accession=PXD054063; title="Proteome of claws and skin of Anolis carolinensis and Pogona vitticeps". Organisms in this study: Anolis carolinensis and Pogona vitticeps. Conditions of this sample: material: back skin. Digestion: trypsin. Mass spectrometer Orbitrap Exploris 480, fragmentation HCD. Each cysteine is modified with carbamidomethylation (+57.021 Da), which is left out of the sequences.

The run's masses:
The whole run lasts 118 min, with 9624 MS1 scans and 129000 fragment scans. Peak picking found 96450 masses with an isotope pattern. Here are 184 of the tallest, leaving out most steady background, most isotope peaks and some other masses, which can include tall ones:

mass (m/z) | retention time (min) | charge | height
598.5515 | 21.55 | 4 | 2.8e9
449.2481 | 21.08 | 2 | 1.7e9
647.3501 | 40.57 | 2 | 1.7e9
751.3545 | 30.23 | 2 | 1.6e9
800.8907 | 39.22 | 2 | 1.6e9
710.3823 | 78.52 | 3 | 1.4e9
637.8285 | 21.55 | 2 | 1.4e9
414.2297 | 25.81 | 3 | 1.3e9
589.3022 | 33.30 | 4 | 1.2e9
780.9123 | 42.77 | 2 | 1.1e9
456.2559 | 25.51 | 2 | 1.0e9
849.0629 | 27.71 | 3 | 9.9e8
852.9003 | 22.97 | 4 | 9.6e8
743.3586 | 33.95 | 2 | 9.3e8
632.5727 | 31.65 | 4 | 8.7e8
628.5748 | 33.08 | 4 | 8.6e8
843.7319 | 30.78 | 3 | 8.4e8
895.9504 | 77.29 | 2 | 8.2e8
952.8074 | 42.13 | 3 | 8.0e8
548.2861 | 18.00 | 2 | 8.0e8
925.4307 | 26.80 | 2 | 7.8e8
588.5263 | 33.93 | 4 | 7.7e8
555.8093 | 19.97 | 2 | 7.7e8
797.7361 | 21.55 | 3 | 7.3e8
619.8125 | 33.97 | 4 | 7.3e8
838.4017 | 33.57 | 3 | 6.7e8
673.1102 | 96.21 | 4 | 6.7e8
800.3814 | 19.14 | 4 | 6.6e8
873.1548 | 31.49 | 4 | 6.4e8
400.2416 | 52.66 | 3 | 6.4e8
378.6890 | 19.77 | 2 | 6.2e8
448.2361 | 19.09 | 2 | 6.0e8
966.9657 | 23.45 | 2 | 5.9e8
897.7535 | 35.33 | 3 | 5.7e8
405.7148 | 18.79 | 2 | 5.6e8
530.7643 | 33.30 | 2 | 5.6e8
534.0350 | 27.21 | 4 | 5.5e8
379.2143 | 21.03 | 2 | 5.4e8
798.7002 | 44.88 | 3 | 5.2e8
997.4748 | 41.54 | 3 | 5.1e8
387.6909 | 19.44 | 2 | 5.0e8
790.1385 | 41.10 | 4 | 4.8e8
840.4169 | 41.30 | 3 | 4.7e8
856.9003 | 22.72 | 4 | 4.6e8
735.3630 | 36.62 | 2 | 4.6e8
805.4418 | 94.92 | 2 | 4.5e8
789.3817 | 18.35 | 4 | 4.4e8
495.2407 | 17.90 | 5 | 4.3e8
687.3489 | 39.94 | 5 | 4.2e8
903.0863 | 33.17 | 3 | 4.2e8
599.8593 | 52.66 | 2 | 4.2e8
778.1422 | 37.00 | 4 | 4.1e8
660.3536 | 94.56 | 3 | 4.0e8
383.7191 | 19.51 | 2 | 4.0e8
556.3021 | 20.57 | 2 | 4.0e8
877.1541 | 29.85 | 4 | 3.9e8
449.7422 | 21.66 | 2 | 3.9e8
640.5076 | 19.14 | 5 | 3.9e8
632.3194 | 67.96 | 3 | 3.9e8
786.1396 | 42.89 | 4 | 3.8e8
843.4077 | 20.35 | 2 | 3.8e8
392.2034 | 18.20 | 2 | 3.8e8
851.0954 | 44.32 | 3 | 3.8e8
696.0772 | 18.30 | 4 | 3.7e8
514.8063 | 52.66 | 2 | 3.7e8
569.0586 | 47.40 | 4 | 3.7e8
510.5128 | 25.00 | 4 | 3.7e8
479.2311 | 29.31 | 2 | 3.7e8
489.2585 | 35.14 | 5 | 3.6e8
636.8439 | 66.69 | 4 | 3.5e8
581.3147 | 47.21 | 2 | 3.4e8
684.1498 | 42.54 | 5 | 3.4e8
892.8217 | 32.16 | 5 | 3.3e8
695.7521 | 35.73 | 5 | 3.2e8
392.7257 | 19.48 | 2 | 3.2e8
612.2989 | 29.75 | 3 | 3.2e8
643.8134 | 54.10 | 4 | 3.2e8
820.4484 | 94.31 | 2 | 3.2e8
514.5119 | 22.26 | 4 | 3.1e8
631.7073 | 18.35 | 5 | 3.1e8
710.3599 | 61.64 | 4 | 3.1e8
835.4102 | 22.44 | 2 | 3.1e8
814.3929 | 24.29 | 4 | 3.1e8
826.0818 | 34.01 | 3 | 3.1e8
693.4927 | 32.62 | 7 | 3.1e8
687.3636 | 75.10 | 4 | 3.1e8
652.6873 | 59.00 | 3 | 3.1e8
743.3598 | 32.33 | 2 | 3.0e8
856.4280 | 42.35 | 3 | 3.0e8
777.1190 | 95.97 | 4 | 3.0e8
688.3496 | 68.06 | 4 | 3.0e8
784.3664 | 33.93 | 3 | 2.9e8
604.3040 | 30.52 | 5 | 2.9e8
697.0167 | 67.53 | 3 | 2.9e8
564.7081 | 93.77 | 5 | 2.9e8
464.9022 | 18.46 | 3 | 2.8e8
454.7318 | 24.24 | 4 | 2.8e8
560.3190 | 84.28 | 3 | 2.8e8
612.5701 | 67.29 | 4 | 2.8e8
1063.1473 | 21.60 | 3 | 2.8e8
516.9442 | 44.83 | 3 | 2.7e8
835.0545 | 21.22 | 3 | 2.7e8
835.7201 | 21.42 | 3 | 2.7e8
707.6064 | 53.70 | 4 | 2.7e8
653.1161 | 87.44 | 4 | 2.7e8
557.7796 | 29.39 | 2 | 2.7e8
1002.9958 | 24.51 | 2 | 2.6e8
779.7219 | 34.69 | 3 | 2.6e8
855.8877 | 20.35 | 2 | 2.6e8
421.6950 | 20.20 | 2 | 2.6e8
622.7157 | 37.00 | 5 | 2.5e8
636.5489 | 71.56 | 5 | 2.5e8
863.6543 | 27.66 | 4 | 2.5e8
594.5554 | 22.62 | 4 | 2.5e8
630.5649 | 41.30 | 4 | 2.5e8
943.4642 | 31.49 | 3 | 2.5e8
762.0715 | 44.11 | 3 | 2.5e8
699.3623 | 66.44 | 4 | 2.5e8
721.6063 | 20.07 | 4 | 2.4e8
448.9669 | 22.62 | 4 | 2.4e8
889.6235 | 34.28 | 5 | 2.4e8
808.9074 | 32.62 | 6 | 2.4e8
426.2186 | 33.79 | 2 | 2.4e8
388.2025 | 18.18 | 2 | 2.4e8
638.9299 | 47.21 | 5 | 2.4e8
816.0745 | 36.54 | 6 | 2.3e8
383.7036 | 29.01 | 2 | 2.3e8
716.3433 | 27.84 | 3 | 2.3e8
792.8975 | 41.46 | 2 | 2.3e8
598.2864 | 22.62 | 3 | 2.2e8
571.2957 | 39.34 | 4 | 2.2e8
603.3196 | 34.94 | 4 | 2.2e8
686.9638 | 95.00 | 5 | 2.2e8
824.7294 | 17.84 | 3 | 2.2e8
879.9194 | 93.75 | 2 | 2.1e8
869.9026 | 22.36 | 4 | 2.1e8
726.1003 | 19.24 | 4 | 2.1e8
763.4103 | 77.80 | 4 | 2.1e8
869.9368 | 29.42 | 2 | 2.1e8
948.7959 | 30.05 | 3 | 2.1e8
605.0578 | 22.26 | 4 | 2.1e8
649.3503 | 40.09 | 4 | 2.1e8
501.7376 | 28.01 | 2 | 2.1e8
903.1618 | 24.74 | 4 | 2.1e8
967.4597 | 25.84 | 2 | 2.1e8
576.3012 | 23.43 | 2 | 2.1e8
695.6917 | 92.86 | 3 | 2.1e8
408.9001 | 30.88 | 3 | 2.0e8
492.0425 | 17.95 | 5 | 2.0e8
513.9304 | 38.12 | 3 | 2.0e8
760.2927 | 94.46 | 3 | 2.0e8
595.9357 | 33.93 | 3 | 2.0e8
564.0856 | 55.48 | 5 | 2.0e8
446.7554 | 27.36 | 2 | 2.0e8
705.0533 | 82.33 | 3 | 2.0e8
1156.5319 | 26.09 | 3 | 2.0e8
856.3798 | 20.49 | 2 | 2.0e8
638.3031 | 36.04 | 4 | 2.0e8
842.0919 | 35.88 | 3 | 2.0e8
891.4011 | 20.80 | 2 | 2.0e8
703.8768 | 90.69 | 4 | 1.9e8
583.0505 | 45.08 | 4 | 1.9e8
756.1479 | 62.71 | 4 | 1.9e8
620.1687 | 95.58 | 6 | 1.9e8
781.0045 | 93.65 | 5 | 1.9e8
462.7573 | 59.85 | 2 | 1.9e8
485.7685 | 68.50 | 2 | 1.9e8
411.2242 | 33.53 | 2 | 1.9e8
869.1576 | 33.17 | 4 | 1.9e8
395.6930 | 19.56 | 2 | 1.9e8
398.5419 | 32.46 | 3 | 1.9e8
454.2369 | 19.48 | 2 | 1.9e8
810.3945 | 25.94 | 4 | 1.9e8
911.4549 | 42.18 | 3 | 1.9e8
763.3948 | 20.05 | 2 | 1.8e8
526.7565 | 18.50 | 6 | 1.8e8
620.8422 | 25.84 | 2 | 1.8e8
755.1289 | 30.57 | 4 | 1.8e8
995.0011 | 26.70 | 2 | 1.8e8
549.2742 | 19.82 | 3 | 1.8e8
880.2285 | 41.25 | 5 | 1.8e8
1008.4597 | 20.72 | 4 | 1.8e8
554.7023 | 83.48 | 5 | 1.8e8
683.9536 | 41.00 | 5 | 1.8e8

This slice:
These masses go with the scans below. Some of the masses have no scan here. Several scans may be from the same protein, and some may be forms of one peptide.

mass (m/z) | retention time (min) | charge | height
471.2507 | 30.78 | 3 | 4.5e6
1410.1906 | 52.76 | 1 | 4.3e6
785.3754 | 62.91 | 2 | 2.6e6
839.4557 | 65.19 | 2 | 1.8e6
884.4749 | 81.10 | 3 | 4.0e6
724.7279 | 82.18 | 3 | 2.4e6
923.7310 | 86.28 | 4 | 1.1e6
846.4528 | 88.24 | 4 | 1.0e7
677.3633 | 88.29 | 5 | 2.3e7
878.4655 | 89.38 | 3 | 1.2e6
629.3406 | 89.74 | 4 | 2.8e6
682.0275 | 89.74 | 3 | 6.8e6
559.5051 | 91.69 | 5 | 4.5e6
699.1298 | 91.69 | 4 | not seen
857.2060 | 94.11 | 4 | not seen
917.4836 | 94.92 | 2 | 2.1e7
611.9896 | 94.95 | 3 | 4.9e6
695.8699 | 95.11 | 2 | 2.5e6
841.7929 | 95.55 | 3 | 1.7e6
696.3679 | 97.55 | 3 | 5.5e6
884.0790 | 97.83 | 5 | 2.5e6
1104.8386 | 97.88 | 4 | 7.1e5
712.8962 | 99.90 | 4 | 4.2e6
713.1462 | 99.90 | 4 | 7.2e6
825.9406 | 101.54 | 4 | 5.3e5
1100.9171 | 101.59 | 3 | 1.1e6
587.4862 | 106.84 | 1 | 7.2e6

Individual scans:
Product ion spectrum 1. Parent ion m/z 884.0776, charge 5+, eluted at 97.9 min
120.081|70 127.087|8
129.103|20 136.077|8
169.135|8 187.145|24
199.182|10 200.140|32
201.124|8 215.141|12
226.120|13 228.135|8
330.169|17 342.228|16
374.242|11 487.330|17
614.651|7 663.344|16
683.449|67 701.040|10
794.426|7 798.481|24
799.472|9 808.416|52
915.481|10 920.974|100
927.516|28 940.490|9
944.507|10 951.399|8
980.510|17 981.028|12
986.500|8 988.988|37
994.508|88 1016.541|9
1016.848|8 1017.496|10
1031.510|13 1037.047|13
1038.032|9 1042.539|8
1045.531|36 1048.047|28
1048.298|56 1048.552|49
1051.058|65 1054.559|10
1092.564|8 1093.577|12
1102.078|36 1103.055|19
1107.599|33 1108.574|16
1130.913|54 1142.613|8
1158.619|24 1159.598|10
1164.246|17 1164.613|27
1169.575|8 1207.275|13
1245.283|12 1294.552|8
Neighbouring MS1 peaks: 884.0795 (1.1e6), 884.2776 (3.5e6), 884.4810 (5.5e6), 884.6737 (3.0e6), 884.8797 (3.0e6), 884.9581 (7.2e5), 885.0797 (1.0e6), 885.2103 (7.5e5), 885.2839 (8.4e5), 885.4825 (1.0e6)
Explained peaks:
920.974: b17++
994.508: b18++
120.081: Imm-F
683.449: y6
1051.058: b19++
1130.913: b30+++
808.416: b15++
988.988: y17++
1102.078: y19++
1045.531: y18++
1107.599: b20++
200.140: a2
927.516: y8
798.481: y7
1158.619: y20++
129.103: y1-H2O
487.330: y4
342.228: y6++
663.344: b18+++
226.120: int PQ
1093.577: y19-NH3++
1245.283: b33+++
374.242: y3
701.040: b19+++
1092.564: b29+++
1042.539: b19-NH3++
228.135: b2
Likeliest peptide: NIFTRPSGSRIEEGAPQFLILLFSRQSDDDVEDPVLQVK
Reliability: 90%
Source protein: Collagen alpha-3(VI) chain isoform X2 (COL6A3, A0A6J0UD58)

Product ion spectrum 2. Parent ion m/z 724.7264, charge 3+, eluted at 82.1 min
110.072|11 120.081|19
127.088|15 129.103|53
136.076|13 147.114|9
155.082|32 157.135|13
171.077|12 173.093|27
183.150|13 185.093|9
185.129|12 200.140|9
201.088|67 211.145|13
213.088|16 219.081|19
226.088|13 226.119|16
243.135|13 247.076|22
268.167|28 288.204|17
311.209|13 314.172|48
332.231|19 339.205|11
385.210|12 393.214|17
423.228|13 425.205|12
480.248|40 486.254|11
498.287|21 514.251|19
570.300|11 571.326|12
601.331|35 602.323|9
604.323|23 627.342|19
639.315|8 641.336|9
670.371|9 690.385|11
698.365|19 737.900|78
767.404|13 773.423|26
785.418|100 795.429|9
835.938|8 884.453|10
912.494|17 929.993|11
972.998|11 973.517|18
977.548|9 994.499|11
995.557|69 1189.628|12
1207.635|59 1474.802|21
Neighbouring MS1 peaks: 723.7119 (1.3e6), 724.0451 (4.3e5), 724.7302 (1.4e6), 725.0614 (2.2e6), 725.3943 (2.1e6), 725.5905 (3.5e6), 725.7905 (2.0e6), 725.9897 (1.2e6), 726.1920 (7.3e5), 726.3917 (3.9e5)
Explained peaks:
785.418: y8
737.900: y15++
995.557: y10
201.088: b2
1207.635: y12
129.103: y1-H2O
314.172: b3
480.248: int PGLPD
601.331: y6
155.082: int PG
268.167: int PGL
173.093: a2
773.423: y16++
604.323: y12++
1474.802: y15
498.287: y10++
698.365: b7
332.231: y3
627.342: b6
514.251: b5
393.214: y8++
213.088: int PD
226.119: int APG
127.088: int PG-CO
243.135: int EL
157.135: int AL-CO
423.228: int LPDP
767.404: y8-H2O
211.145: int LP
183.150: int LP-CO
385.210: int EALA
185.129: int AL
425.205: b4-H2O
1189.628: y12-H2O
339.205: int LAPG
486.254: a5
929.993: y19++
185.093: int PS
977.548: y10-H2O
147.114: y1
795.429: b8
Likeliest peptide: AELEALAPGLPDPLPSPGDGKK
Reliability: 99%
Source protein: Collagen alpha-3(VI) chain isoform X2 (COL6A3, A0A6J0UD58)

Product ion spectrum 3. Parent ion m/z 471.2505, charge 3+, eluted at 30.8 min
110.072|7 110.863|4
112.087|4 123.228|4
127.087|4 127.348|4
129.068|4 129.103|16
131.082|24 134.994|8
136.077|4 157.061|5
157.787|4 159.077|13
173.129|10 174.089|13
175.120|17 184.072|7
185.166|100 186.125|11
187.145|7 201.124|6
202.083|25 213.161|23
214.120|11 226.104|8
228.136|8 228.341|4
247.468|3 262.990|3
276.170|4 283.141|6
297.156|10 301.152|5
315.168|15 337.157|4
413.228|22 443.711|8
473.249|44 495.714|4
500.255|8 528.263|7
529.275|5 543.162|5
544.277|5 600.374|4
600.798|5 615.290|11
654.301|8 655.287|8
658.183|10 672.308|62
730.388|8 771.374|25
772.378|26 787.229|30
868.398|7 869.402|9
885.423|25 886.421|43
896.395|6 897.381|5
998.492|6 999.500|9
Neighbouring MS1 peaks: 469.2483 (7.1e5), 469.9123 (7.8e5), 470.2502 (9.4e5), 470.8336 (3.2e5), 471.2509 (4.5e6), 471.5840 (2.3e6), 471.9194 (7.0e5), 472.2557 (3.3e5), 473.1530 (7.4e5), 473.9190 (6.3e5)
Explained peaks:
185.166: a2
672.308: y6
771.374: y7
202.083: int NS
885.423: y8
213.161: b2
413.228: y3
175.120: y1
315.168: int NSL
174.089: int NS-CO
615.290: y5
214.120: int VN
186.125: int VN-CO
173.129: int SL-CO
297.156: int NSL-H2O
999.500: b10
228.136: int LN
655.287: y6-NH3
654.301: y6-H2O
868.398: y8-NH3
110.072: Imm-H
528.263: y4
184.072: int NS-H2O
201.124: int SL
283.141: int VNS-H2O
998.492: y9
301.152: int VNS
276.170: y2
112.087: Imm-R-NH3
Likeliest peptide: LVNSLNVGSDHTR
Reliability: 99%
Source protein: Collagen alpha-3(VI) chain isoform X2 (COL6A3, A0A6J0UD58)

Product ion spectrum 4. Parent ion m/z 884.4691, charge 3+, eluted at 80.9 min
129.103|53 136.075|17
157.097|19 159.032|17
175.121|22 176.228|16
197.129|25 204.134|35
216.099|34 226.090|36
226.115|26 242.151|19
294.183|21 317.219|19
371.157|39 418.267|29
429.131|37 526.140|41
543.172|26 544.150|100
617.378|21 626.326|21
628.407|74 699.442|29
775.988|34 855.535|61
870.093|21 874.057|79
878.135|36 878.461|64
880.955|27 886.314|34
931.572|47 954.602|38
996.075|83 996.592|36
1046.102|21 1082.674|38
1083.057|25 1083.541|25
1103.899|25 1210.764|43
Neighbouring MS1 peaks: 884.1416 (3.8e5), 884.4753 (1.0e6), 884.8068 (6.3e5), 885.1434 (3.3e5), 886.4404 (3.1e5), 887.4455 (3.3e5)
Explained peaks:
544.150: b5-NH3
996.075: y19++
874.057: y17++
628.407: y6
878.461: precursor-NH3+++
855.535: y9
129.103: y1-H2O
931.572: y18++
1210.764: y12
954.602: y10
1082.674: y11
429.131: b4-NH3
878.135: precursor-H2O+++
204.134: y2
216.099: b2
886.314: b8-H2O
775.988: y15++
699.442: y7
418.267: y4
543.172: b5-H2O
197.129: int PV
242.151: int LQ
317.219: y3
157.097: int VG
Likeliest peptide: QSDDDVEDPVLQVKQVGVAPLTIGK picked at isotope +1
Reliability: 95%
Source protein: Collagen alpha-3(VI) chain isoform X2 (COL6A3, A0A6J0UD58)

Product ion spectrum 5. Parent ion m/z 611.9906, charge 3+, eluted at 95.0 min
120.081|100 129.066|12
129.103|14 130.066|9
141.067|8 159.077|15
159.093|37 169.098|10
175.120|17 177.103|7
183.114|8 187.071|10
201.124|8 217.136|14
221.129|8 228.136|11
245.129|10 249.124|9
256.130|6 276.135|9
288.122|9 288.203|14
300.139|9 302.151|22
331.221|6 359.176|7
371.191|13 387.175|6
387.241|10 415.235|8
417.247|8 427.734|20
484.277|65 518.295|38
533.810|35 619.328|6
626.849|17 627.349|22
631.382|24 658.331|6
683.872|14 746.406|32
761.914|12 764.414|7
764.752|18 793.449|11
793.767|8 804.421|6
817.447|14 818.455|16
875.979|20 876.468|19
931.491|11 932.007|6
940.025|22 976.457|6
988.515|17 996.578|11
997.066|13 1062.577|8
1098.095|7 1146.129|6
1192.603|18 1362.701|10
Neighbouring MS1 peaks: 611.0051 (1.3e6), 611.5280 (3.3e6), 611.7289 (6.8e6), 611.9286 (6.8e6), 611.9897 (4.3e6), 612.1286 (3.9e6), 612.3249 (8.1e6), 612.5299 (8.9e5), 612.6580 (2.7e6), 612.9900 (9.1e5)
Explained peaks:
120.081: Imm-F
518.295: y4
746.406: y6
631.382: y5
302.151: int PFG
1192.603: y11
988.515: y9
175.120: y1
817.447: y7
288.203: y2
129.066: b2
931.491: y8
228.136: b3
1362.701: y13
415.235: int AVPF
417.247: y3
619.328: int PFGIGF
Likeliest peptide: GAVPFGIGFGNADITELR
Reliability: 99%
Source protein: Collagen alpha-3(VI) chain isoform X2 (COL6A3, A0A6J0UD58)

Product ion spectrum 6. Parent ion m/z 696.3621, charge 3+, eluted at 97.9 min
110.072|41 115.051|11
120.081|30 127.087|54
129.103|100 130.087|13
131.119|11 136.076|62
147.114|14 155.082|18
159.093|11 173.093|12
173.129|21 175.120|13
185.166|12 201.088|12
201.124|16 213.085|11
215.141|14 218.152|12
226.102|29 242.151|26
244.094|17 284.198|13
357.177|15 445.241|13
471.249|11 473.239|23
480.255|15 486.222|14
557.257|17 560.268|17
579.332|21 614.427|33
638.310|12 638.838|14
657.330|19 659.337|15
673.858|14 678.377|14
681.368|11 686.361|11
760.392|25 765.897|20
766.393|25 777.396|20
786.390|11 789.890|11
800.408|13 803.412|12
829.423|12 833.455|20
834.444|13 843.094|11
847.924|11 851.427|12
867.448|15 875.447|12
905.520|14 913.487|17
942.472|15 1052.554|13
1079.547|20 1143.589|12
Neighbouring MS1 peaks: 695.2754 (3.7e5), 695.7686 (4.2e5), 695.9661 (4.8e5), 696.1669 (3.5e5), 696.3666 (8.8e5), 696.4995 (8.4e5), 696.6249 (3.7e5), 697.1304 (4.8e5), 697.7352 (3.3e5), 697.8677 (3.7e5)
Explained peaks:
129.103: y1-H2O
766.393: y16++ isotope
473.239: y5
1079.547: y11
765.897: y16++
657.330: y7
244.094: b2
560.268: y6
913.487: y19-H2O++
557.257: b5
867.448: y9
357.177: b3
673.858: y14++
147.114: y1
486.222: b4
130.087: y1-NH3
115.051: b1
Likeliest peptide: [Carbamyl]-AELEALAPGLPDPLPSPGDGK
Reliability: 90%
Source protein: Collagen alpha-3(VI) chain isoform X2 (COL6A3, A0A6J0UD58)

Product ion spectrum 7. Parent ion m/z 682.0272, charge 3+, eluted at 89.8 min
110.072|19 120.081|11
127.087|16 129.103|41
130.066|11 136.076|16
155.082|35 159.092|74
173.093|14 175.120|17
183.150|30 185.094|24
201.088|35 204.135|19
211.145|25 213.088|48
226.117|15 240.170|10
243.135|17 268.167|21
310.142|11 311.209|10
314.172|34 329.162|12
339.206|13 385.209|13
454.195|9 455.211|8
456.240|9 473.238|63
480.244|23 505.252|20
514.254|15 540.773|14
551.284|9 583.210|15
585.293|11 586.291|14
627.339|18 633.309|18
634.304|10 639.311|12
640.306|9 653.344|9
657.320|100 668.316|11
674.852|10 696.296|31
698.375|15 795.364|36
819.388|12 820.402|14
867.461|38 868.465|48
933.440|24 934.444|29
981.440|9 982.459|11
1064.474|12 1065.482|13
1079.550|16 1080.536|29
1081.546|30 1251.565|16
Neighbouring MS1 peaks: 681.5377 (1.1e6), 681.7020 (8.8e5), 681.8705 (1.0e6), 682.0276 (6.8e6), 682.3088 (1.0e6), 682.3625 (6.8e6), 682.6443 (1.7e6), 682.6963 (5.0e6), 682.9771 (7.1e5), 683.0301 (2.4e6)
Against scan 6, this peptide measures about 43.00 Da lighter. Recurring here: scan 6's y5, y7, y9 and y11. Shifted by that mass: that scan's b2 to 201.088, b3 to 314.172, b5 to 514.254.
Explained peaks:
657.320: y7
473.238: y5
129.103: y1-H2O
867.461: y9
201.088: b2
314.172: b3
480.244: int PGLPD
268.167: int PGL
204.135: y2
627.339: b6
1079.550: y11
698.375: b7
514.254: b5
173.093: a2
339.206: int LAPG
385.209: int EALA
329.162: y7++
639.311: y7-H2O
310.142: int PDP
454.195: int PSPGD
Likeliest peptide: AELEALAPGLPDPLPSPGDGK
Reliability: 99%
Source protein: Collagen alpha-3(VI) chain isoform X2 (COL6A3, A0A6J0UD58)

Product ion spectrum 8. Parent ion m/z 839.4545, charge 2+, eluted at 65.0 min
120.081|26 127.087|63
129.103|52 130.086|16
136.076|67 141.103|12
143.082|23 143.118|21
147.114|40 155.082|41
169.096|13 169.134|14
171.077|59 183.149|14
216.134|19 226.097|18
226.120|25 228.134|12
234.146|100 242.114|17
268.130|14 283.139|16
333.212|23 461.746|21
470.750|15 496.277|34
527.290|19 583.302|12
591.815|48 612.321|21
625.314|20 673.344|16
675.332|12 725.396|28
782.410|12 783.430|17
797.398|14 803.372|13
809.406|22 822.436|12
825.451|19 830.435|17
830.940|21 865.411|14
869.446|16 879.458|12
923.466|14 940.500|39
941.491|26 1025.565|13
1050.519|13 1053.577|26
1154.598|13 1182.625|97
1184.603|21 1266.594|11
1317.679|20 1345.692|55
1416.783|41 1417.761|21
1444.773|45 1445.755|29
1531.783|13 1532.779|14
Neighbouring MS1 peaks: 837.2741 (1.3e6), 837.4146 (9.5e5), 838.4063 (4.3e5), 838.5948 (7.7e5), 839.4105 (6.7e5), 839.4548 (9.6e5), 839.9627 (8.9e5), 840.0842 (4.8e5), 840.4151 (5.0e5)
Explained peaks:
234.146: y2
1182.625: b12
136.076: Imm-Y
1345.692: b13
129.103: y1-H2O
591.815: b12++
1444.773: b14
147.114: y1
940.500: b10
496.277: y4
725.396: b7
1053.577: b11
333.212: y3
461.746: b10-H2O++
830.940: precursor-NH3++
612.321: b6
625.314: y5
527.290: b11++
216.134: y2-H2O
830.435: precursor-H2O++
869.446: b9
673.344: b13++
130.086: y1-NH3
470.750: b10++
923.466: b10-NH3
1532.779: b15 isotope
1531.783: b15
583.302: b12-NH3++
228.134: int QV
879.458: y8-NH3
Likeliest peptide: GGRQVNLGSALEYVSK
Reliability: 99%
Source protein: Collagen alpha-3(VI) chain isoform X2 (COL6A3, A0A6J0UD58)

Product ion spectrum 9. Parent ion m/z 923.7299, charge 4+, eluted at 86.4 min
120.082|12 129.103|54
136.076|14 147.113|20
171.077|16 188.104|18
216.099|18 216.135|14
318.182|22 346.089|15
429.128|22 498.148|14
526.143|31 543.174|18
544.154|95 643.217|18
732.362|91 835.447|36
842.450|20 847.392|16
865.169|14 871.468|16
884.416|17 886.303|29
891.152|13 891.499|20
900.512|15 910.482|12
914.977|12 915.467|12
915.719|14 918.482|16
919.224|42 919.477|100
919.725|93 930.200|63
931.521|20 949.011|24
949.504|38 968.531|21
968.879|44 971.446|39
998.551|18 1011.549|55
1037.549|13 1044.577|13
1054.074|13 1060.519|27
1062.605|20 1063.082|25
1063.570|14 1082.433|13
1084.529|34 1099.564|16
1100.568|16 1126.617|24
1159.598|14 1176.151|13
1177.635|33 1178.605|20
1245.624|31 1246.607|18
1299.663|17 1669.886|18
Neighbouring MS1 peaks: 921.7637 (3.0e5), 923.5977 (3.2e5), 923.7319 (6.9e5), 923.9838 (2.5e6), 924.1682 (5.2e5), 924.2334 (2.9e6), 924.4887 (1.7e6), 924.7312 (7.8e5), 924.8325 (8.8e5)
Explained peaks:
919.477: precursor-NH3++++
544.154: b5-NH3
919.725: precursor-NH3++++ isotope
732.362: y6
930.200: y26+++
1011.549: y28+++
129.103: y1-H2O
919.224: precursor-H2O++++
835.447: y15++
1245.624: y11
886.303: b8-H2O
1060.519: y9
1126.617: y21++
949.011: y18++
429.128: b4-NH3
968.531: y27+++
147.113: y1
643.217: b6-NH3
216.099: b2
543.174: b5-H2O
998.551: y19++
1669.886: y15
188.104: a2
847.392: y7
346.089: int DDD
1159.598: y32+++
1082.433: b10-H2O
1176.151: y22++
1044.577: y29+++
1054.074: y20-NH3++
Likeliest peptide: QSDDDVEDPVLQVKQVGVAPLTIGKNVDPEEMVK
Reliability: 90%
Source protein: Collagen alpha-3(VI) chain isoform X2 (COL6A3, A0A6J0UD58)

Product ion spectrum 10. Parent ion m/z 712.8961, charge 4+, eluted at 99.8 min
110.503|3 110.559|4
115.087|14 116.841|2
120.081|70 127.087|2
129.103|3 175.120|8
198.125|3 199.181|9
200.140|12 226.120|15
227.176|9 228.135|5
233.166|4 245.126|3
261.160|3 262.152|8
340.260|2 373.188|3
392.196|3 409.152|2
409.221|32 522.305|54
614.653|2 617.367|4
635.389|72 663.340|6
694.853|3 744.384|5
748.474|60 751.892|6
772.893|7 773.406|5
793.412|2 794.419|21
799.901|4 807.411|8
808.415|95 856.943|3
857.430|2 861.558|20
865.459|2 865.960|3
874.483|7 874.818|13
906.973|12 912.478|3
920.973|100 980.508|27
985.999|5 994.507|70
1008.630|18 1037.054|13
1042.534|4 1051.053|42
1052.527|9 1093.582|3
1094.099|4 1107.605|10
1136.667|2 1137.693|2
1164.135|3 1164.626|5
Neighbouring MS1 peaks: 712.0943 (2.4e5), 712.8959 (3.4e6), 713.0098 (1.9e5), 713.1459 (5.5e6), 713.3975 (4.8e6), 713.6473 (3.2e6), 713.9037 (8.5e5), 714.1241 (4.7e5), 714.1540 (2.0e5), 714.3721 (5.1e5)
Against scan 1, this peptide measures about 1567.80 Da lighter. Recurring here: that scan's b2, b15++, b17++, b18++, b18+++ and b19++.
Explained peaks:
920.973: b17++
808.415: b15++
635.389: y5
994.507: b18++
120.081: Imm-F
748.474: y6
522.305: y4
1051.053: b19++
409.221: y3
861.558: y7
1008.630: y8
226.120: int PQ
874.818: y23+++ isotope
200.140: a2
199.181: int LI-CO
227.176: int LI
262.152: y2
175.120: y1
772.893: b14++
874.483: y23+++
663.340: b18+++
744.384: b13++
228.135: b2
985.999: b18-NH3++
617.367: y10++
233.166: int IF-CO
799.901: b15-NH3++
1042.534: b19-NH3++
392.196: y3-NH3
1164.135: b21++
373.188: int PQF
261.160: int IF
856.943: b16++
245.126: y2-NH3
198.125: int PQ-CO
340.260: int LIL
Likeliest peptide: NIFTRPSGSRIEEGAPQFLILLFSR
Reliability: 99%
Source protein: Collagen alpha-3(VI) chain isoform X2 (COL6A3, A0A6J0UD58)

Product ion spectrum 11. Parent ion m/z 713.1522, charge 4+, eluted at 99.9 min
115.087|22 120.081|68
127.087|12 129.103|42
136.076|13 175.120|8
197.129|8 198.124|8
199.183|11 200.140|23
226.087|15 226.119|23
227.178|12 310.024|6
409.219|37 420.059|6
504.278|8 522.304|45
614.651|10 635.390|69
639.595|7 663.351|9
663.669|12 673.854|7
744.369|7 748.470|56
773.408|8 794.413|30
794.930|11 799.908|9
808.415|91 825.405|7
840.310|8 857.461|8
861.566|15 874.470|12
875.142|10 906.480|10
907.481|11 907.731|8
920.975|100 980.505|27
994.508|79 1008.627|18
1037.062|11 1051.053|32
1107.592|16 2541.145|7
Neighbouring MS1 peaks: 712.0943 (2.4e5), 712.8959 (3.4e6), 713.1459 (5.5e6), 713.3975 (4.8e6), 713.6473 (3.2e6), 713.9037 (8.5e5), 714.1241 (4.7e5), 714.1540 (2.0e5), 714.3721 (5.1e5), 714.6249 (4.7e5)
Explained peaks:
920.975: b17++
808.415: b15++
994.508: b18++
635.390: y5
120.081: Imm-F
748.470: y6
522.304: y4
409.219: y3
1051.053: b19++
200.140: a2
226.119: int PQ
1008.627: y8
1107.592: b20++
861.566: y7
227.178: int LI
874.470: y23+++
199.183: int LI-CO
799.908: b15-NH3++
663.351: b18+++
175.120: y1
198.124: int PQ-CO
Likeliest peptide: NIFTRPSGSRIEEGAPQFLILLFSR picked at isotope +1
Reliability: 90%
Source protein: Collagen alpha-3(VI) chain isoform X2 (COL6A3, A0A6J0UD58)

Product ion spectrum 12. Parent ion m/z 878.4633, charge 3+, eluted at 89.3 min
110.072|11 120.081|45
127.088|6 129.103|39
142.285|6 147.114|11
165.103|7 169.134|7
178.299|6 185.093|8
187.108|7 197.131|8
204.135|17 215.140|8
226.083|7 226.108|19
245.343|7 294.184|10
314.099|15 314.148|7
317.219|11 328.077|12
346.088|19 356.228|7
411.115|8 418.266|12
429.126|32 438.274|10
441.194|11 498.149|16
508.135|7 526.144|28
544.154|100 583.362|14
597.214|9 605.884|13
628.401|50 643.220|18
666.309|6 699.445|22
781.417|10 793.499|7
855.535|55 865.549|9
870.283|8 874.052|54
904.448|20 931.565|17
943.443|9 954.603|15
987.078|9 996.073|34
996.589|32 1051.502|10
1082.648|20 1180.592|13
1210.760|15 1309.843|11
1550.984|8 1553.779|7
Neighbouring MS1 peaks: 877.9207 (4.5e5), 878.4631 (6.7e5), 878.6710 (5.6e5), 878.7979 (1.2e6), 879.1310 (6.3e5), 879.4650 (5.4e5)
Explained peaks:
544.154: b5
855.535: y9
874.052: y17++
628.401: y6
129.103: y1-H2O
996.073: y19++
429.126: b4
526.144: b5-H2O
699.445: y7
1082.648: y11
346.088: int DDD
643.220: b6
204.135: y2
931.565: y18++
314.099: b3
1210.760: y12
954.603: y10
605.884: y12++
418.266: y4
147.114: y1
317.219: y3
1309.843: y13
438.274: int PVLQ
865.549: y17-NH3++
987.078: y19-H2O++
215.140: int LT
1550.984: y15
411.115: b4-H2O
197.131: int PV
356.228: int QVK
187.108: y2-NH3
169.134: int PV-CO
Likeliest peptide: [Gln->pyro-Glu]-QSDDDVEDPVLQVKQVGVAPLTIGK
Reliability: 99%
Source protein: Collagen alpha-3(VI) chain isoform X2 (COL6A3, A0A6J0UD58)

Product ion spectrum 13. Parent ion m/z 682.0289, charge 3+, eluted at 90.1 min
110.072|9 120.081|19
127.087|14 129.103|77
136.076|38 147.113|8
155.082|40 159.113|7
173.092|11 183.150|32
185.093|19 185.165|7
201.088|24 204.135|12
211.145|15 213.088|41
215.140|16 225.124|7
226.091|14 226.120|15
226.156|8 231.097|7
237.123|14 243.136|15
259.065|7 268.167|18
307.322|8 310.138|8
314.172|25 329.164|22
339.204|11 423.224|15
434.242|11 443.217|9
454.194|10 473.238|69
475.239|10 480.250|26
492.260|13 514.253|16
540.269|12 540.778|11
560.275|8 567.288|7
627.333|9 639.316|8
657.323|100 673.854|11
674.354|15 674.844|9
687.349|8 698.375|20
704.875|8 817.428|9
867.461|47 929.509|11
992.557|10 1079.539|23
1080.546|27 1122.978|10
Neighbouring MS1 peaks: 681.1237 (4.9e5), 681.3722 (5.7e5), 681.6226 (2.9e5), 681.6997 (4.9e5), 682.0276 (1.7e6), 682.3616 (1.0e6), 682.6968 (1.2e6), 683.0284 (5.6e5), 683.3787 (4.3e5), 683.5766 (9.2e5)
The same precursor as scan 7 and at about the same time. Shared peaks include scan 7's b6, b7, y2, y5, y7, y7++, y9 and y11.
Explained peaks:
657.323: y7
129.103: y1-H2O
473.238: y5
867.461: y9
213.088: int PD
155.082: int PG
183.150: int LP-CO
1080.546: y11 isotope
480.250: int PGLPD
314.172: b3
201.088: b2
1079.539: y11
329.164: y7++
698.375: b7
185.093: int PS
268.167: int PGL
215.140: int EL-CO
514.253: b5
423.224: int LPDP
211.145: int LP
226.120: int APG
674.354: y14++ isotope
243.136: int EL
127.087: int PG-CO
237.123: y5++
204.135: y2
540.269: y11++
673.854: y14++
339.204: int LAPG
173.092: a2
454.194: int PSPGD
627.333: b6
443.217: b4
639.316: y7-H2O
147.113: y1
560.275: y6
225.124: int EL-H2O
Likeliest peptide: AELEALAPGLPDPLPSPGDGK
Reliability: 99%
Source protein: Collagen alpha-3(VI) chain isoform X2 (COL6A3, A0A6J0UD58)

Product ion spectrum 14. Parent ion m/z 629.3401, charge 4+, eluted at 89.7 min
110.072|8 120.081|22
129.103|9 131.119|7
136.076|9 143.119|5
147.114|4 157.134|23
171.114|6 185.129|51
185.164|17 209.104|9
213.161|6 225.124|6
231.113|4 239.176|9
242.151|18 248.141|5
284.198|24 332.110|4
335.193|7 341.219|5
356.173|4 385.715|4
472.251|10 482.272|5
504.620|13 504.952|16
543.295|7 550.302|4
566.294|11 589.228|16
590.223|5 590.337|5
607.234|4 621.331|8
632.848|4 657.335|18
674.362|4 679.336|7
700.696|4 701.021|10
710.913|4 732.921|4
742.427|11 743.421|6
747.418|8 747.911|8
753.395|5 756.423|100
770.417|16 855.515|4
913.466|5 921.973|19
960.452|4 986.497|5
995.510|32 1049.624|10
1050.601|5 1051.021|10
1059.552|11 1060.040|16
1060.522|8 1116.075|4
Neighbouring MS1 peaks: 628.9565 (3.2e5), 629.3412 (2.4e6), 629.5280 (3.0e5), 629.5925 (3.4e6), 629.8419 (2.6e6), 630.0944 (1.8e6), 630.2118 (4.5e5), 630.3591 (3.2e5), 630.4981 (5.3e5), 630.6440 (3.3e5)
Explained peaks:
756.423: y13++
185.129: b2
995.510: y17++
284.198: b3
157.134: a2
120.081: Imm-F
921.973: y16++
242.151: int IQ
657.335: y6
185.164: int VI-CO
504.952: y13+++ isotope
770.417: y7
504.620: y13+++
1059.552: y18++
742.427: b7-NH3
472.251: y4
1051.021: y18-NH3++
209.104: int AH
129.103: y1-H2O
747.911: y13-NH3++
747.418: y13-H2O++
110.072: Imm-H
621.331: y11-NH3++
543.295: y5
335.193: y3
171.114: int AV
213.161: int VI
913.466: y16-NH3++
753.395: y7-NH3
341.219: int VIQ
143.119: int AV-CO
986.497: b9-NH3
482.272: int PRVE
1116.075: y19++
385.715: y7++
147.114: y1
332.110: int SED
Likeliest peptide: IAVIQFSEDPRVEFLLNAHSTK
Reliability: 99%
Source protein: Collagen alpha-3(VI) chain isoform X2 (COL6A3, A0A6J0UD58)

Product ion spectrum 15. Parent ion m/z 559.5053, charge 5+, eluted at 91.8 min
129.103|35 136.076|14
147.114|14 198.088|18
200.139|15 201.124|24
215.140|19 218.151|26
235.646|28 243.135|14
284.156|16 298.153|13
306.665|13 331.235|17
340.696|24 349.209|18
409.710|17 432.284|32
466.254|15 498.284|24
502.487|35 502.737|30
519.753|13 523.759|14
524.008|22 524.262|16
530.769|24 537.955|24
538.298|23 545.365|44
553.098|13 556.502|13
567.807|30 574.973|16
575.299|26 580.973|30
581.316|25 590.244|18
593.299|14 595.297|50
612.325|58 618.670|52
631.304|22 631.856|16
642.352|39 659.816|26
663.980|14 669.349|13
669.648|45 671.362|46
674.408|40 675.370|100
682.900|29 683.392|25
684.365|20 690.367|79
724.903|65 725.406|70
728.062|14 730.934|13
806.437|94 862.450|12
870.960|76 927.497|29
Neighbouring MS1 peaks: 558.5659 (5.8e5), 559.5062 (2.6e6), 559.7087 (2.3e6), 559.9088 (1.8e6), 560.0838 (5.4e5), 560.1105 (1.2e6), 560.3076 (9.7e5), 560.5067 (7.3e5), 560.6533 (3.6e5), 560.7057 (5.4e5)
Explained peaks:
675.370: y12++
806.437: y14++
690.367: y19+++
870.960: y15++
725.406: b7
724.903: y13++
612.325: b6
618.670: y16+++
595.297: b6-NH3
671.362: y18+++
642.352: y17+++
567.807: y10++
580.973: y15+++
927.497: y16++
498.284: b5
537.955: y14+++
215.140: int LE-CO
631.856: y11++
243.135: int LE
136.076: Imm-Y
728.062: y20+++
298.153: b6-NH3++
306.665: b6++
862.450: y15-NH3++
Likeliest peptide: GGRQVNLGSALEYVSKNIFTRPSGSR
Reliability: 90%
Source protein: Collagen alpha-3(VI) chain isoform X2 (COL6A3, A0A6J0UD58)

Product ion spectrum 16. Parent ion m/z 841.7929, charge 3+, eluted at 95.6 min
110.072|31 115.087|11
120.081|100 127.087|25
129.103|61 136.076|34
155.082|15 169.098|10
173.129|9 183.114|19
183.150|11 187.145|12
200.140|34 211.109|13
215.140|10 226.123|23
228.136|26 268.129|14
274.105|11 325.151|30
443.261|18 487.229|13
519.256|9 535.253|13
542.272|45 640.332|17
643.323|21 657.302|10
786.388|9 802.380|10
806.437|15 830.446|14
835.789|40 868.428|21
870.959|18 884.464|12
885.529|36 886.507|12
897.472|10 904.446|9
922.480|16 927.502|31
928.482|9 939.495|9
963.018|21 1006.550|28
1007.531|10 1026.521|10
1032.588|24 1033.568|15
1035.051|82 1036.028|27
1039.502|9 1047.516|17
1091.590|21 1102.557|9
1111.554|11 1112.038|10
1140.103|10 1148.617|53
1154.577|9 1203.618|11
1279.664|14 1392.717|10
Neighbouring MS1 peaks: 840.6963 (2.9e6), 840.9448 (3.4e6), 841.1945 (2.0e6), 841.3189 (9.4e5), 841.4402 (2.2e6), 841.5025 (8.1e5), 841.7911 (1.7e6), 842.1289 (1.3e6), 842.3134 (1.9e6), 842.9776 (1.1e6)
Against scan 15, the neutral mass is about 270.13 Da lighter. Recurring here: that scan's y14++, y15++ and y16++.
Explained peaks:
120.081: Imm-F
1035.051: y19++
1148.617: y21++
835.789: precursor-H2O+++
136.076: Imm-Y
200.140: a2
927.502: y16++
325.151: b3-NH3
228.136: b2
963.018: y17++
1091.590: y20++
443.261: int SKNI
870.959: y15++
806.437: y14++
211.109: b2-NH3
1140.103: y21-NH3++
Likeliest peptide: QVNLGSALEYVSKNIFTRPSGSR
Reliability: 85%
Source protein: Collagen alpha-3(VI) chain isoform X2 (COL6A3, A0A6J0UD58)

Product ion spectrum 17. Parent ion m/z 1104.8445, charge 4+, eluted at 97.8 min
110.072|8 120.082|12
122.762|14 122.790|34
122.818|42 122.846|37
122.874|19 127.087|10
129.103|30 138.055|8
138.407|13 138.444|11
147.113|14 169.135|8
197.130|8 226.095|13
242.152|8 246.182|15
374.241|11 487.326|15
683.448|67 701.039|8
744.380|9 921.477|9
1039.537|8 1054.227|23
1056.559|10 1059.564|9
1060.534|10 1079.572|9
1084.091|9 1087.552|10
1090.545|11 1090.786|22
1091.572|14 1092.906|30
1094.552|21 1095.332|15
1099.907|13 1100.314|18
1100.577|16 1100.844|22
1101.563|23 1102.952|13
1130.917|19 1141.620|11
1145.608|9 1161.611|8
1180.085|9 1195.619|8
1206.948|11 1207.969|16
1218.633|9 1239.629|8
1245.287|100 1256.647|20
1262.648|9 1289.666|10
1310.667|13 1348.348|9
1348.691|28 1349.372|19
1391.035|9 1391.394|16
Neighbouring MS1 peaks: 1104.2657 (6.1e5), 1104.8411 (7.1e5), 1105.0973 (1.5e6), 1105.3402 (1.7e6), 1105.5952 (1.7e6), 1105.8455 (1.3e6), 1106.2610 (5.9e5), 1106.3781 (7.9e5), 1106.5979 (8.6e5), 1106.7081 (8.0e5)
The same neutral mass as scan 1, at another charge and at about the same time. Recurring here: that scan's b19+++, b30+++, b33+++, y3, y4 and y6.
Explained peaks:
1245.287: b33+++
683.448: y6
129.103: y1-H2O
1348.691: b36+++ isotope
1054.227: b28+++
1256.647: y11
1130.917: b30+++
1100.314: precursor-H2O++++
1100.577: precursor-NH3++++
487.326: y4
246.182: y2
147.113: y1
1310.667: b35+++
120.082: Imm-F
374.241: y3
1206.948: b32+++
1141.620: y10
1391.035: b37+++
744.380: b13++
1348.348: b36+++
1239.629: y11-NH3
701.039: b19+++
Likeliest peptide: NIFTRPSGSRIEEGAPQFLILLFSRQSDDDVEDPVLQVK
Reliability: 90%
Source protein: Collagen alpha-3(VI) chain isoform X2 (COL6A3, A0A6J0UD58)

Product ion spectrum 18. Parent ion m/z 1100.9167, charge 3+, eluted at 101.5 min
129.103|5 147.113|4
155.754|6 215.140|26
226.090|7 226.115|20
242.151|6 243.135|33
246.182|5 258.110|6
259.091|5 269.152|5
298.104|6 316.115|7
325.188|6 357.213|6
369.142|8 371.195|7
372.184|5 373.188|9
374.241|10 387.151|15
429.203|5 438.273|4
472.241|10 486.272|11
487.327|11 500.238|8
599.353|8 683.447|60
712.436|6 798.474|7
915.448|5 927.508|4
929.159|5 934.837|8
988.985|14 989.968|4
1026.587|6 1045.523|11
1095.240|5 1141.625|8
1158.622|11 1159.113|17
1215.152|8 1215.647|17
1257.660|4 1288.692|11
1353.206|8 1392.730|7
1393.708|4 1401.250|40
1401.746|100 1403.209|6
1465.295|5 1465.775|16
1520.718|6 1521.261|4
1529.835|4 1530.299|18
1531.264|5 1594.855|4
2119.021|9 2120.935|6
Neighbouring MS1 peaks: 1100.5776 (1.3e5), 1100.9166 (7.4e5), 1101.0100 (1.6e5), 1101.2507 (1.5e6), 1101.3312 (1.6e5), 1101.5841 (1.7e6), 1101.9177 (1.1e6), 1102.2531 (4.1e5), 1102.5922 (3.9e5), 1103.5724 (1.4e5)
Against scan 17, the neutral mass is about 1115.62 Da lighter. Shared peaks include that scan's y1, y2, y3, y4, y6 and y10.
Explained peaks:
1401.746: y24++ isotope
683.447: y6
1401.250: y24++
243.135: b2
215.140: a2
1215.647: y21++ isotope
387.151: int EEGA
988.985: y17++
486.272: int PQFL
1158.622: y20++
1045.523: y18++
1288.692: y22++
487.327: y4
374.241: y3
472.241: a5
373.188: int PQF
599.353: int PQFLI
500.238: b5
1215.152: y21++
1141.625: y10
798.474: y7
316.115: int EEG
1392.730: y24-NH3++
298.104: int EEG-H2O
258.110: int EGA
242.151: int LQ
1026.587: y9
357.213: y3-NH3
429.203: b4
1095.240: precursor-NH3+++
246.182: y2
129.103: y1-H2O
915.448: y16++
1465.295: y26++
259.091: int EE
438.273: int PVLQ
927.508: y8
1521.261: y27-NH3++
147.113: y1
Likeliest peptide: IEEGAPQFLILLFSRQSDDDVEDPVLQVK
Reliability: 99%
Source protein: Collagen alpha-3(VI) chain isoform X2 (COL6A3, A0A6J0UD58)

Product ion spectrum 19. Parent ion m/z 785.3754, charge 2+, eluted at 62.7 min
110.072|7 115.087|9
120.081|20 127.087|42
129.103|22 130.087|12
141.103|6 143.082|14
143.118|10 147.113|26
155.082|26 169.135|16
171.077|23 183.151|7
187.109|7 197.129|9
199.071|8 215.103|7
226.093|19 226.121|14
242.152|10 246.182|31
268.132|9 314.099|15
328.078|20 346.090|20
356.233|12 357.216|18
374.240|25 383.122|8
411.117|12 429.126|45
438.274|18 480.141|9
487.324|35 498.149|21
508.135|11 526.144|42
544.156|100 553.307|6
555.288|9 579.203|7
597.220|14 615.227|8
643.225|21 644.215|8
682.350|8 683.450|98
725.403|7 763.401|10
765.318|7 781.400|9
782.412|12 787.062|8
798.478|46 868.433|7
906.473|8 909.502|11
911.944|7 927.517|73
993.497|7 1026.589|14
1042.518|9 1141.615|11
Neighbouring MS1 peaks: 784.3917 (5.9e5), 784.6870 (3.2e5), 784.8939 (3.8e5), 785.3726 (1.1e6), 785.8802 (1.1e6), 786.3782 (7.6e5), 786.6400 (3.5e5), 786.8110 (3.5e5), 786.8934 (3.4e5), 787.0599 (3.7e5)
Relative to scan 12, the neutral mass is about 1063.63 Da lighter. Recurring here: that scan's b3, b4, b5, b6 and y1.
Explained peaks:
544.156: b5
683.450: y6
927.517: y8
798.478: y7
429.126: b4
526.144: b5-H2O
487.324: y4
246.182: y2
147.113: y1
374.240: y3
171.077: a2
129.103: y1-H2O
643.225: b6
346.090: int DDD
438.274: int PVLQ
357.216: y3-NH3
169.135: int PV-CO
314.099: b3
1026.589: y9
130.087: y1-NH3
411.117: b4-H2O
356.233: y3-H2O
909.502: y8-H2O
1141.615: y10
242.152: int LQ
197.129: int PV
615.227: a6
199.071: b2
187.109: int DV-CO
215.103: int DV
Likeliest peptide: [Gln->pyro-Glu]-QSDDDVEDPVLQVK
Reliability: 99%
Source protein: Collagen alpha-3(VI) chain isoform X2 (COL6A3, A0A6J0UD58)

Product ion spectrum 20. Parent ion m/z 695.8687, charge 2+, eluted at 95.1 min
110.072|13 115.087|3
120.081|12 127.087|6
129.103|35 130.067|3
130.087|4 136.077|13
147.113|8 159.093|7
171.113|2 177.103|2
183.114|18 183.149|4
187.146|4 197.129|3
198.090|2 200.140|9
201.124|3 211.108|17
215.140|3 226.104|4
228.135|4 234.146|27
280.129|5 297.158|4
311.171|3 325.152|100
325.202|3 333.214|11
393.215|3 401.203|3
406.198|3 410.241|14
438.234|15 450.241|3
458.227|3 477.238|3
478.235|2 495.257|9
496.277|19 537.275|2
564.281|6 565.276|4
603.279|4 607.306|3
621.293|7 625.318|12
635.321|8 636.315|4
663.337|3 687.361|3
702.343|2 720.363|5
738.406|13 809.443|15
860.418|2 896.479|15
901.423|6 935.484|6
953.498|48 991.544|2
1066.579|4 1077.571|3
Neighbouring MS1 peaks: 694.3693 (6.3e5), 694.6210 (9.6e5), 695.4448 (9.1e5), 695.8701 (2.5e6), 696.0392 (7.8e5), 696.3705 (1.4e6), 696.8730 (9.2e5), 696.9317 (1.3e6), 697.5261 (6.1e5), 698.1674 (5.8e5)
Compared with scan 8, this peptide measures about 287.17 Da lighter. The peaks in common include scan 8's y1, y2, y3, y4 and y5. Shifted by that mass: that scan's b6 to 325.152 (b3 here), b7 to 438.234 (b4 here).
Explained peaks:
325.152: b3
953.498: y9
129.103: y1-H2O
234.146: y2
496.277: y4
183.114: a2
211.108: b2
809.443: y7
896.479: y8
438.234: b4
410.241: a4
136.077: Imm-Y
738.406: y6
625.318: y5
333.214: y3
495.257: b5
200.140: int NL-CO
147.113: y1
635.321: b7-H2O
935.484: y9-H2O
564.281: b6-H2O
297.158: a3
1066.579: y10
130.087: y1-NH3
228.135: int NL
406.198: int LEY
607.306: y5-H2O
401.203: int SALE
477.238: int ALEY
478.235: b5-NH3
171.113: int LG
Likeliest peptide: [Gln->pyro-Glu]-QVNLGSALEYVSK
Reliability: 99%
Source protein: Collagen alpha-3(VI) chain isoform X2 (COL6A3, A0A6J0UD58)

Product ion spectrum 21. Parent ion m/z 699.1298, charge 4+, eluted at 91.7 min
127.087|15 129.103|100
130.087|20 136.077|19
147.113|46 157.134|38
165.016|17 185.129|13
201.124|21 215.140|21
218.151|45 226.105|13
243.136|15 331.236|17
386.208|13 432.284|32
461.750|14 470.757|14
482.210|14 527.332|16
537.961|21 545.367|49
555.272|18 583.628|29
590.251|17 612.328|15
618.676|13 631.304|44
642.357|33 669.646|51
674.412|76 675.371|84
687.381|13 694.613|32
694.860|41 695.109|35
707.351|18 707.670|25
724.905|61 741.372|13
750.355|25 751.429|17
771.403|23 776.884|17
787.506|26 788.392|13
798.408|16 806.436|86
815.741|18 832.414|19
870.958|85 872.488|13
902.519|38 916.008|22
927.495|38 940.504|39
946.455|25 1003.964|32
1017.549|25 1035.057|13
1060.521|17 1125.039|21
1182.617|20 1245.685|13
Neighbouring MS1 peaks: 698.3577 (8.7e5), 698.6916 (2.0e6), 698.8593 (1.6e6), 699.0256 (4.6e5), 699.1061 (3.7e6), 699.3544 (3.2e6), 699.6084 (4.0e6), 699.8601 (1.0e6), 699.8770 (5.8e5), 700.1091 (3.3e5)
Same neutral mass as scan 15, at another charge and at about the same time. Shared peaks include that scan's y12++, y13++, y14++, y14+++, y15++, y16++, y16+++ and y17+++.
Explained peaks:
806.436: y14++
870.958: y15++
675.371: y12++
724.905: y13++
694.860: precursor-NH3++++
940.504: b10
927.495: y16++
695.109: precursor-NH3++++ isotope
642.357: y17+++
694.613: precursor-H2O++++
1017.549: b19++
537.961: y14+++
1182.617: b12
136.077: b3++
612.328: b6
470.757: b10++
461.750: b10-H2O++
1035.057: y19++
1245.685: y11-NH3
618.676: y16+++
Likeliest peptide: GGRQVNLGSALEYVSKNIFTRPSGSR
Reliability: 90%
Source protein: Collagen alpha-3(VI) chain isoform X2 (COL6A3, A0A6J0UD58)

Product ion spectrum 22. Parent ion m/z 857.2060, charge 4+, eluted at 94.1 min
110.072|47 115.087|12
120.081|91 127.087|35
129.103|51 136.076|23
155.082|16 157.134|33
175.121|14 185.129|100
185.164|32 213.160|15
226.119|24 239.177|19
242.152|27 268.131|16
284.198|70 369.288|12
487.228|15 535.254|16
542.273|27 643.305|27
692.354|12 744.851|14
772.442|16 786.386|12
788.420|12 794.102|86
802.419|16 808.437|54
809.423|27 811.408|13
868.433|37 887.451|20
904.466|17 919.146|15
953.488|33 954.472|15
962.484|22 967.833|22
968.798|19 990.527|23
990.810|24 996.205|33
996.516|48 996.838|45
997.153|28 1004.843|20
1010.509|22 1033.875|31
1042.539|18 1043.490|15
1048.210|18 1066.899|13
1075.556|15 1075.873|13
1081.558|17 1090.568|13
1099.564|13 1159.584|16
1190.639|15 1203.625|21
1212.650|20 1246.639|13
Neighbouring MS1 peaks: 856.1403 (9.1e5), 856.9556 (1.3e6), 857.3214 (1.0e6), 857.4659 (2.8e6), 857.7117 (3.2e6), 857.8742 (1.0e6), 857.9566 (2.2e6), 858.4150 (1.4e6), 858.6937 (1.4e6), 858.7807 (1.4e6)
Explained peaks:
185.129: b2
120.081: Imm-F
284.198: b3
808.437: y21+++
110.072: Imm-H
157.134: a2
242.152: int AAV
1010.509: y26+++
967.833: y25+++
1203.625: y21-NH3++
887.451: y8
1048.210: y27+++
1081.558: b19-H2O++
772.442: y7
1159.584: y10
175.121: y1
1246.639: y11
1090.568: b19++
692.354: y12++
Likeliest peptide: IAVIQFSEDPRVEFLLNAHSTK[Carbamyl]DEVQAAVR
Reliability: 35%
Source protein: Collagen alpha-3(VI) chain isoform X2 (COL6A3, A0A6J0UD58), if the peptide is right

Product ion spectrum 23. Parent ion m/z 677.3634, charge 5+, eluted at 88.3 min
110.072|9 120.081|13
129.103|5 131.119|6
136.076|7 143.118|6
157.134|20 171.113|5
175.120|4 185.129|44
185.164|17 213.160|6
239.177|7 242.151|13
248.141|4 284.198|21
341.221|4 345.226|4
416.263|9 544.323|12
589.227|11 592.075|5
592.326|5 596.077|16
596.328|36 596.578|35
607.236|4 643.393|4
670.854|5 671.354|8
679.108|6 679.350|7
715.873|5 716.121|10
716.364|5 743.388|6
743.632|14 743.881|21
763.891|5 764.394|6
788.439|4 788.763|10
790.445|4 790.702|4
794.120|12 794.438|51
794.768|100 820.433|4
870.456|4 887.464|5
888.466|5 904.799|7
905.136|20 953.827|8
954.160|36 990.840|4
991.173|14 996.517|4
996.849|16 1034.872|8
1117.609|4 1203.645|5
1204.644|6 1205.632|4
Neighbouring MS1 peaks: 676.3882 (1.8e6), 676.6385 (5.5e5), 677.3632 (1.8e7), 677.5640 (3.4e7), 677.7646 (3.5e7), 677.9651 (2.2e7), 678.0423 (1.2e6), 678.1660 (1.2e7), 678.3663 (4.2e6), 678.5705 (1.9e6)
Relative to scan 14, this peptide measures about 868.45 Da heavier. The peaks in common include scan 14's b2 and b3. Moved by the same mass: scan 14's y3 to 1203.645 (y11 here).
Explained peaks:
185.129: b2
284.198: b3
157.134: a2
120.081: Imm-F
242.151: int AAV
544.323: y5
416.263: y4
110.072: Imm-H
671.354: y12++ isotope
1204.644: y11 isotope
670.854: y12++
888.466: y8 isotope
887.464: y8
1203.645: y11
175.120: y1
643.393: y6
341.221: int VIQ
345.226: y3
Likeliest peptide: IAVIQFSEDPRVEFLLNAHSTKDEVQAAVR
Reliability: 90%
Source protein: Collagen alpha-3(VI) chain isoform X2 (COL6A3, A0A6J0UD58)

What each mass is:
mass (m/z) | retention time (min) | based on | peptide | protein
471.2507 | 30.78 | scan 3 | LVNSLNVGSDHTR | COL6A3
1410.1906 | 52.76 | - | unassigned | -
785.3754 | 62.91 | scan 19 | [Gln->pyro-Glu]-QSDDDVEDPVLQVK | COL6A3
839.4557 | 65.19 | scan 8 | GGRQVNLGSALEYVSK | COL6A3
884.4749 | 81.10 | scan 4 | QSDDDVEDPVLQVKQVGVAPLTIGK picked at isotope +1 | COL6A3
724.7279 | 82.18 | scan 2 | AELEALAPGLPDPLPSPGDGKK | COL6A3
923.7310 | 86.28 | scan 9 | QSDDDVEDPVLQVKQVGVAPLTIGKNVDPEEMVK | COL6A3
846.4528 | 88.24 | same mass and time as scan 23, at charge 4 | IAVIQFSEDPRVEFLLNAHSTKDEVQAAVR | COL6A3
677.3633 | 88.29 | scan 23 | IAVIQFSEDPRVEFLLNAHSTKDEVQAAVR | COL6A3
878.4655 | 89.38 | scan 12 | [Gln->pyro-Glu]-QSDDDVEDPVLQVKQVGVAPLTIGK | COL6A3
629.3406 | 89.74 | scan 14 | IAVIQFSEDPRVEFLLNAHSTK | COL6A3
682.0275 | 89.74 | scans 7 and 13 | AELEALAPGLPDPLPSPGDGK | COL6A3
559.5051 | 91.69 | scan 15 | GGRQVNLGSALEYVSKNIFTRPSGSR | COL6A3
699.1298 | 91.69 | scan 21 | GGRQVNLGSALEYVSKNIFTRPSGSR | COL6A3
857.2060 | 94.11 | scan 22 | IAVIQFSEDPRVEFLLNAHSTK[Carbamyl]DEVQAAVR (only a guess) | COL6A3, if the peptide is right
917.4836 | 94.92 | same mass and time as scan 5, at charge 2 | GAVPFGIGFGNADITELR | COL6A3
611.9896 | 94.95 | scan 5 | GAVPFGIGFGNADITELR | COL6A3
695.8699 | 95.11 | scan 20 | [Gln->pyro-Glu]-QVNLGSALEYVSK | COL6A3
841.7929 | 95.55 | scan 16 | QVNLGSALEYVSKNIFTRPSGSR | COL6A3
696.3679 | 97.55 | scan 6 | [Carbamyl]-AELEALAPGLPDPLPSPGDGK | COL6A3
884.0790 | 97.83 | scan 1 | NIFTRPSGSRIEEGAPQFLILLFSRQSDDDVEDPVLQVK | COL6A3
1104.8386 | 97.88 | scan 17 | NIFTRPSGSRIEEGAPQFLILLFSRQSDDDVEDPVLQVK | COL6A3
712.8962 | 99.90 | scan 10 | NIFTRPSGSRIEEGAPQFLILLFSR | COL6A3
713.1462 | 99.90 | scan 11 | NIFTRPSGSRIEEGAPQFLILLFSR picked at isotope +1 | COL6A3
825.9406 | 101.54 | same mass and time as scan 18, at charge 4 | IEEGAPQFLILLFSRQSDDDVEDPVLQVK | COL6A3
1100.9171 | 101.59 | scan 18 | IEEGAPQFLILLFSRQSDDDVEDPVLQVK | COL6A3
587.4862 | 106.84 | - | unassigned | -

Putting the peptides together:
- Scans 1, 2, 3, 4, 5, 6, 7, 8, 9, 10, 11, 12, 13, 14, 15, 16, 17, 18, 19, 20, 21 and 23: 16 peptides of Collagen alpha-3(VI) chain isoform X2 (COL6A3, A0A6J0UD58). These scans cover residues 1164-1181, 1216-1237, 1263-1305 and 1311-1385 of its 3058 residues. Scan 22 may belong here too.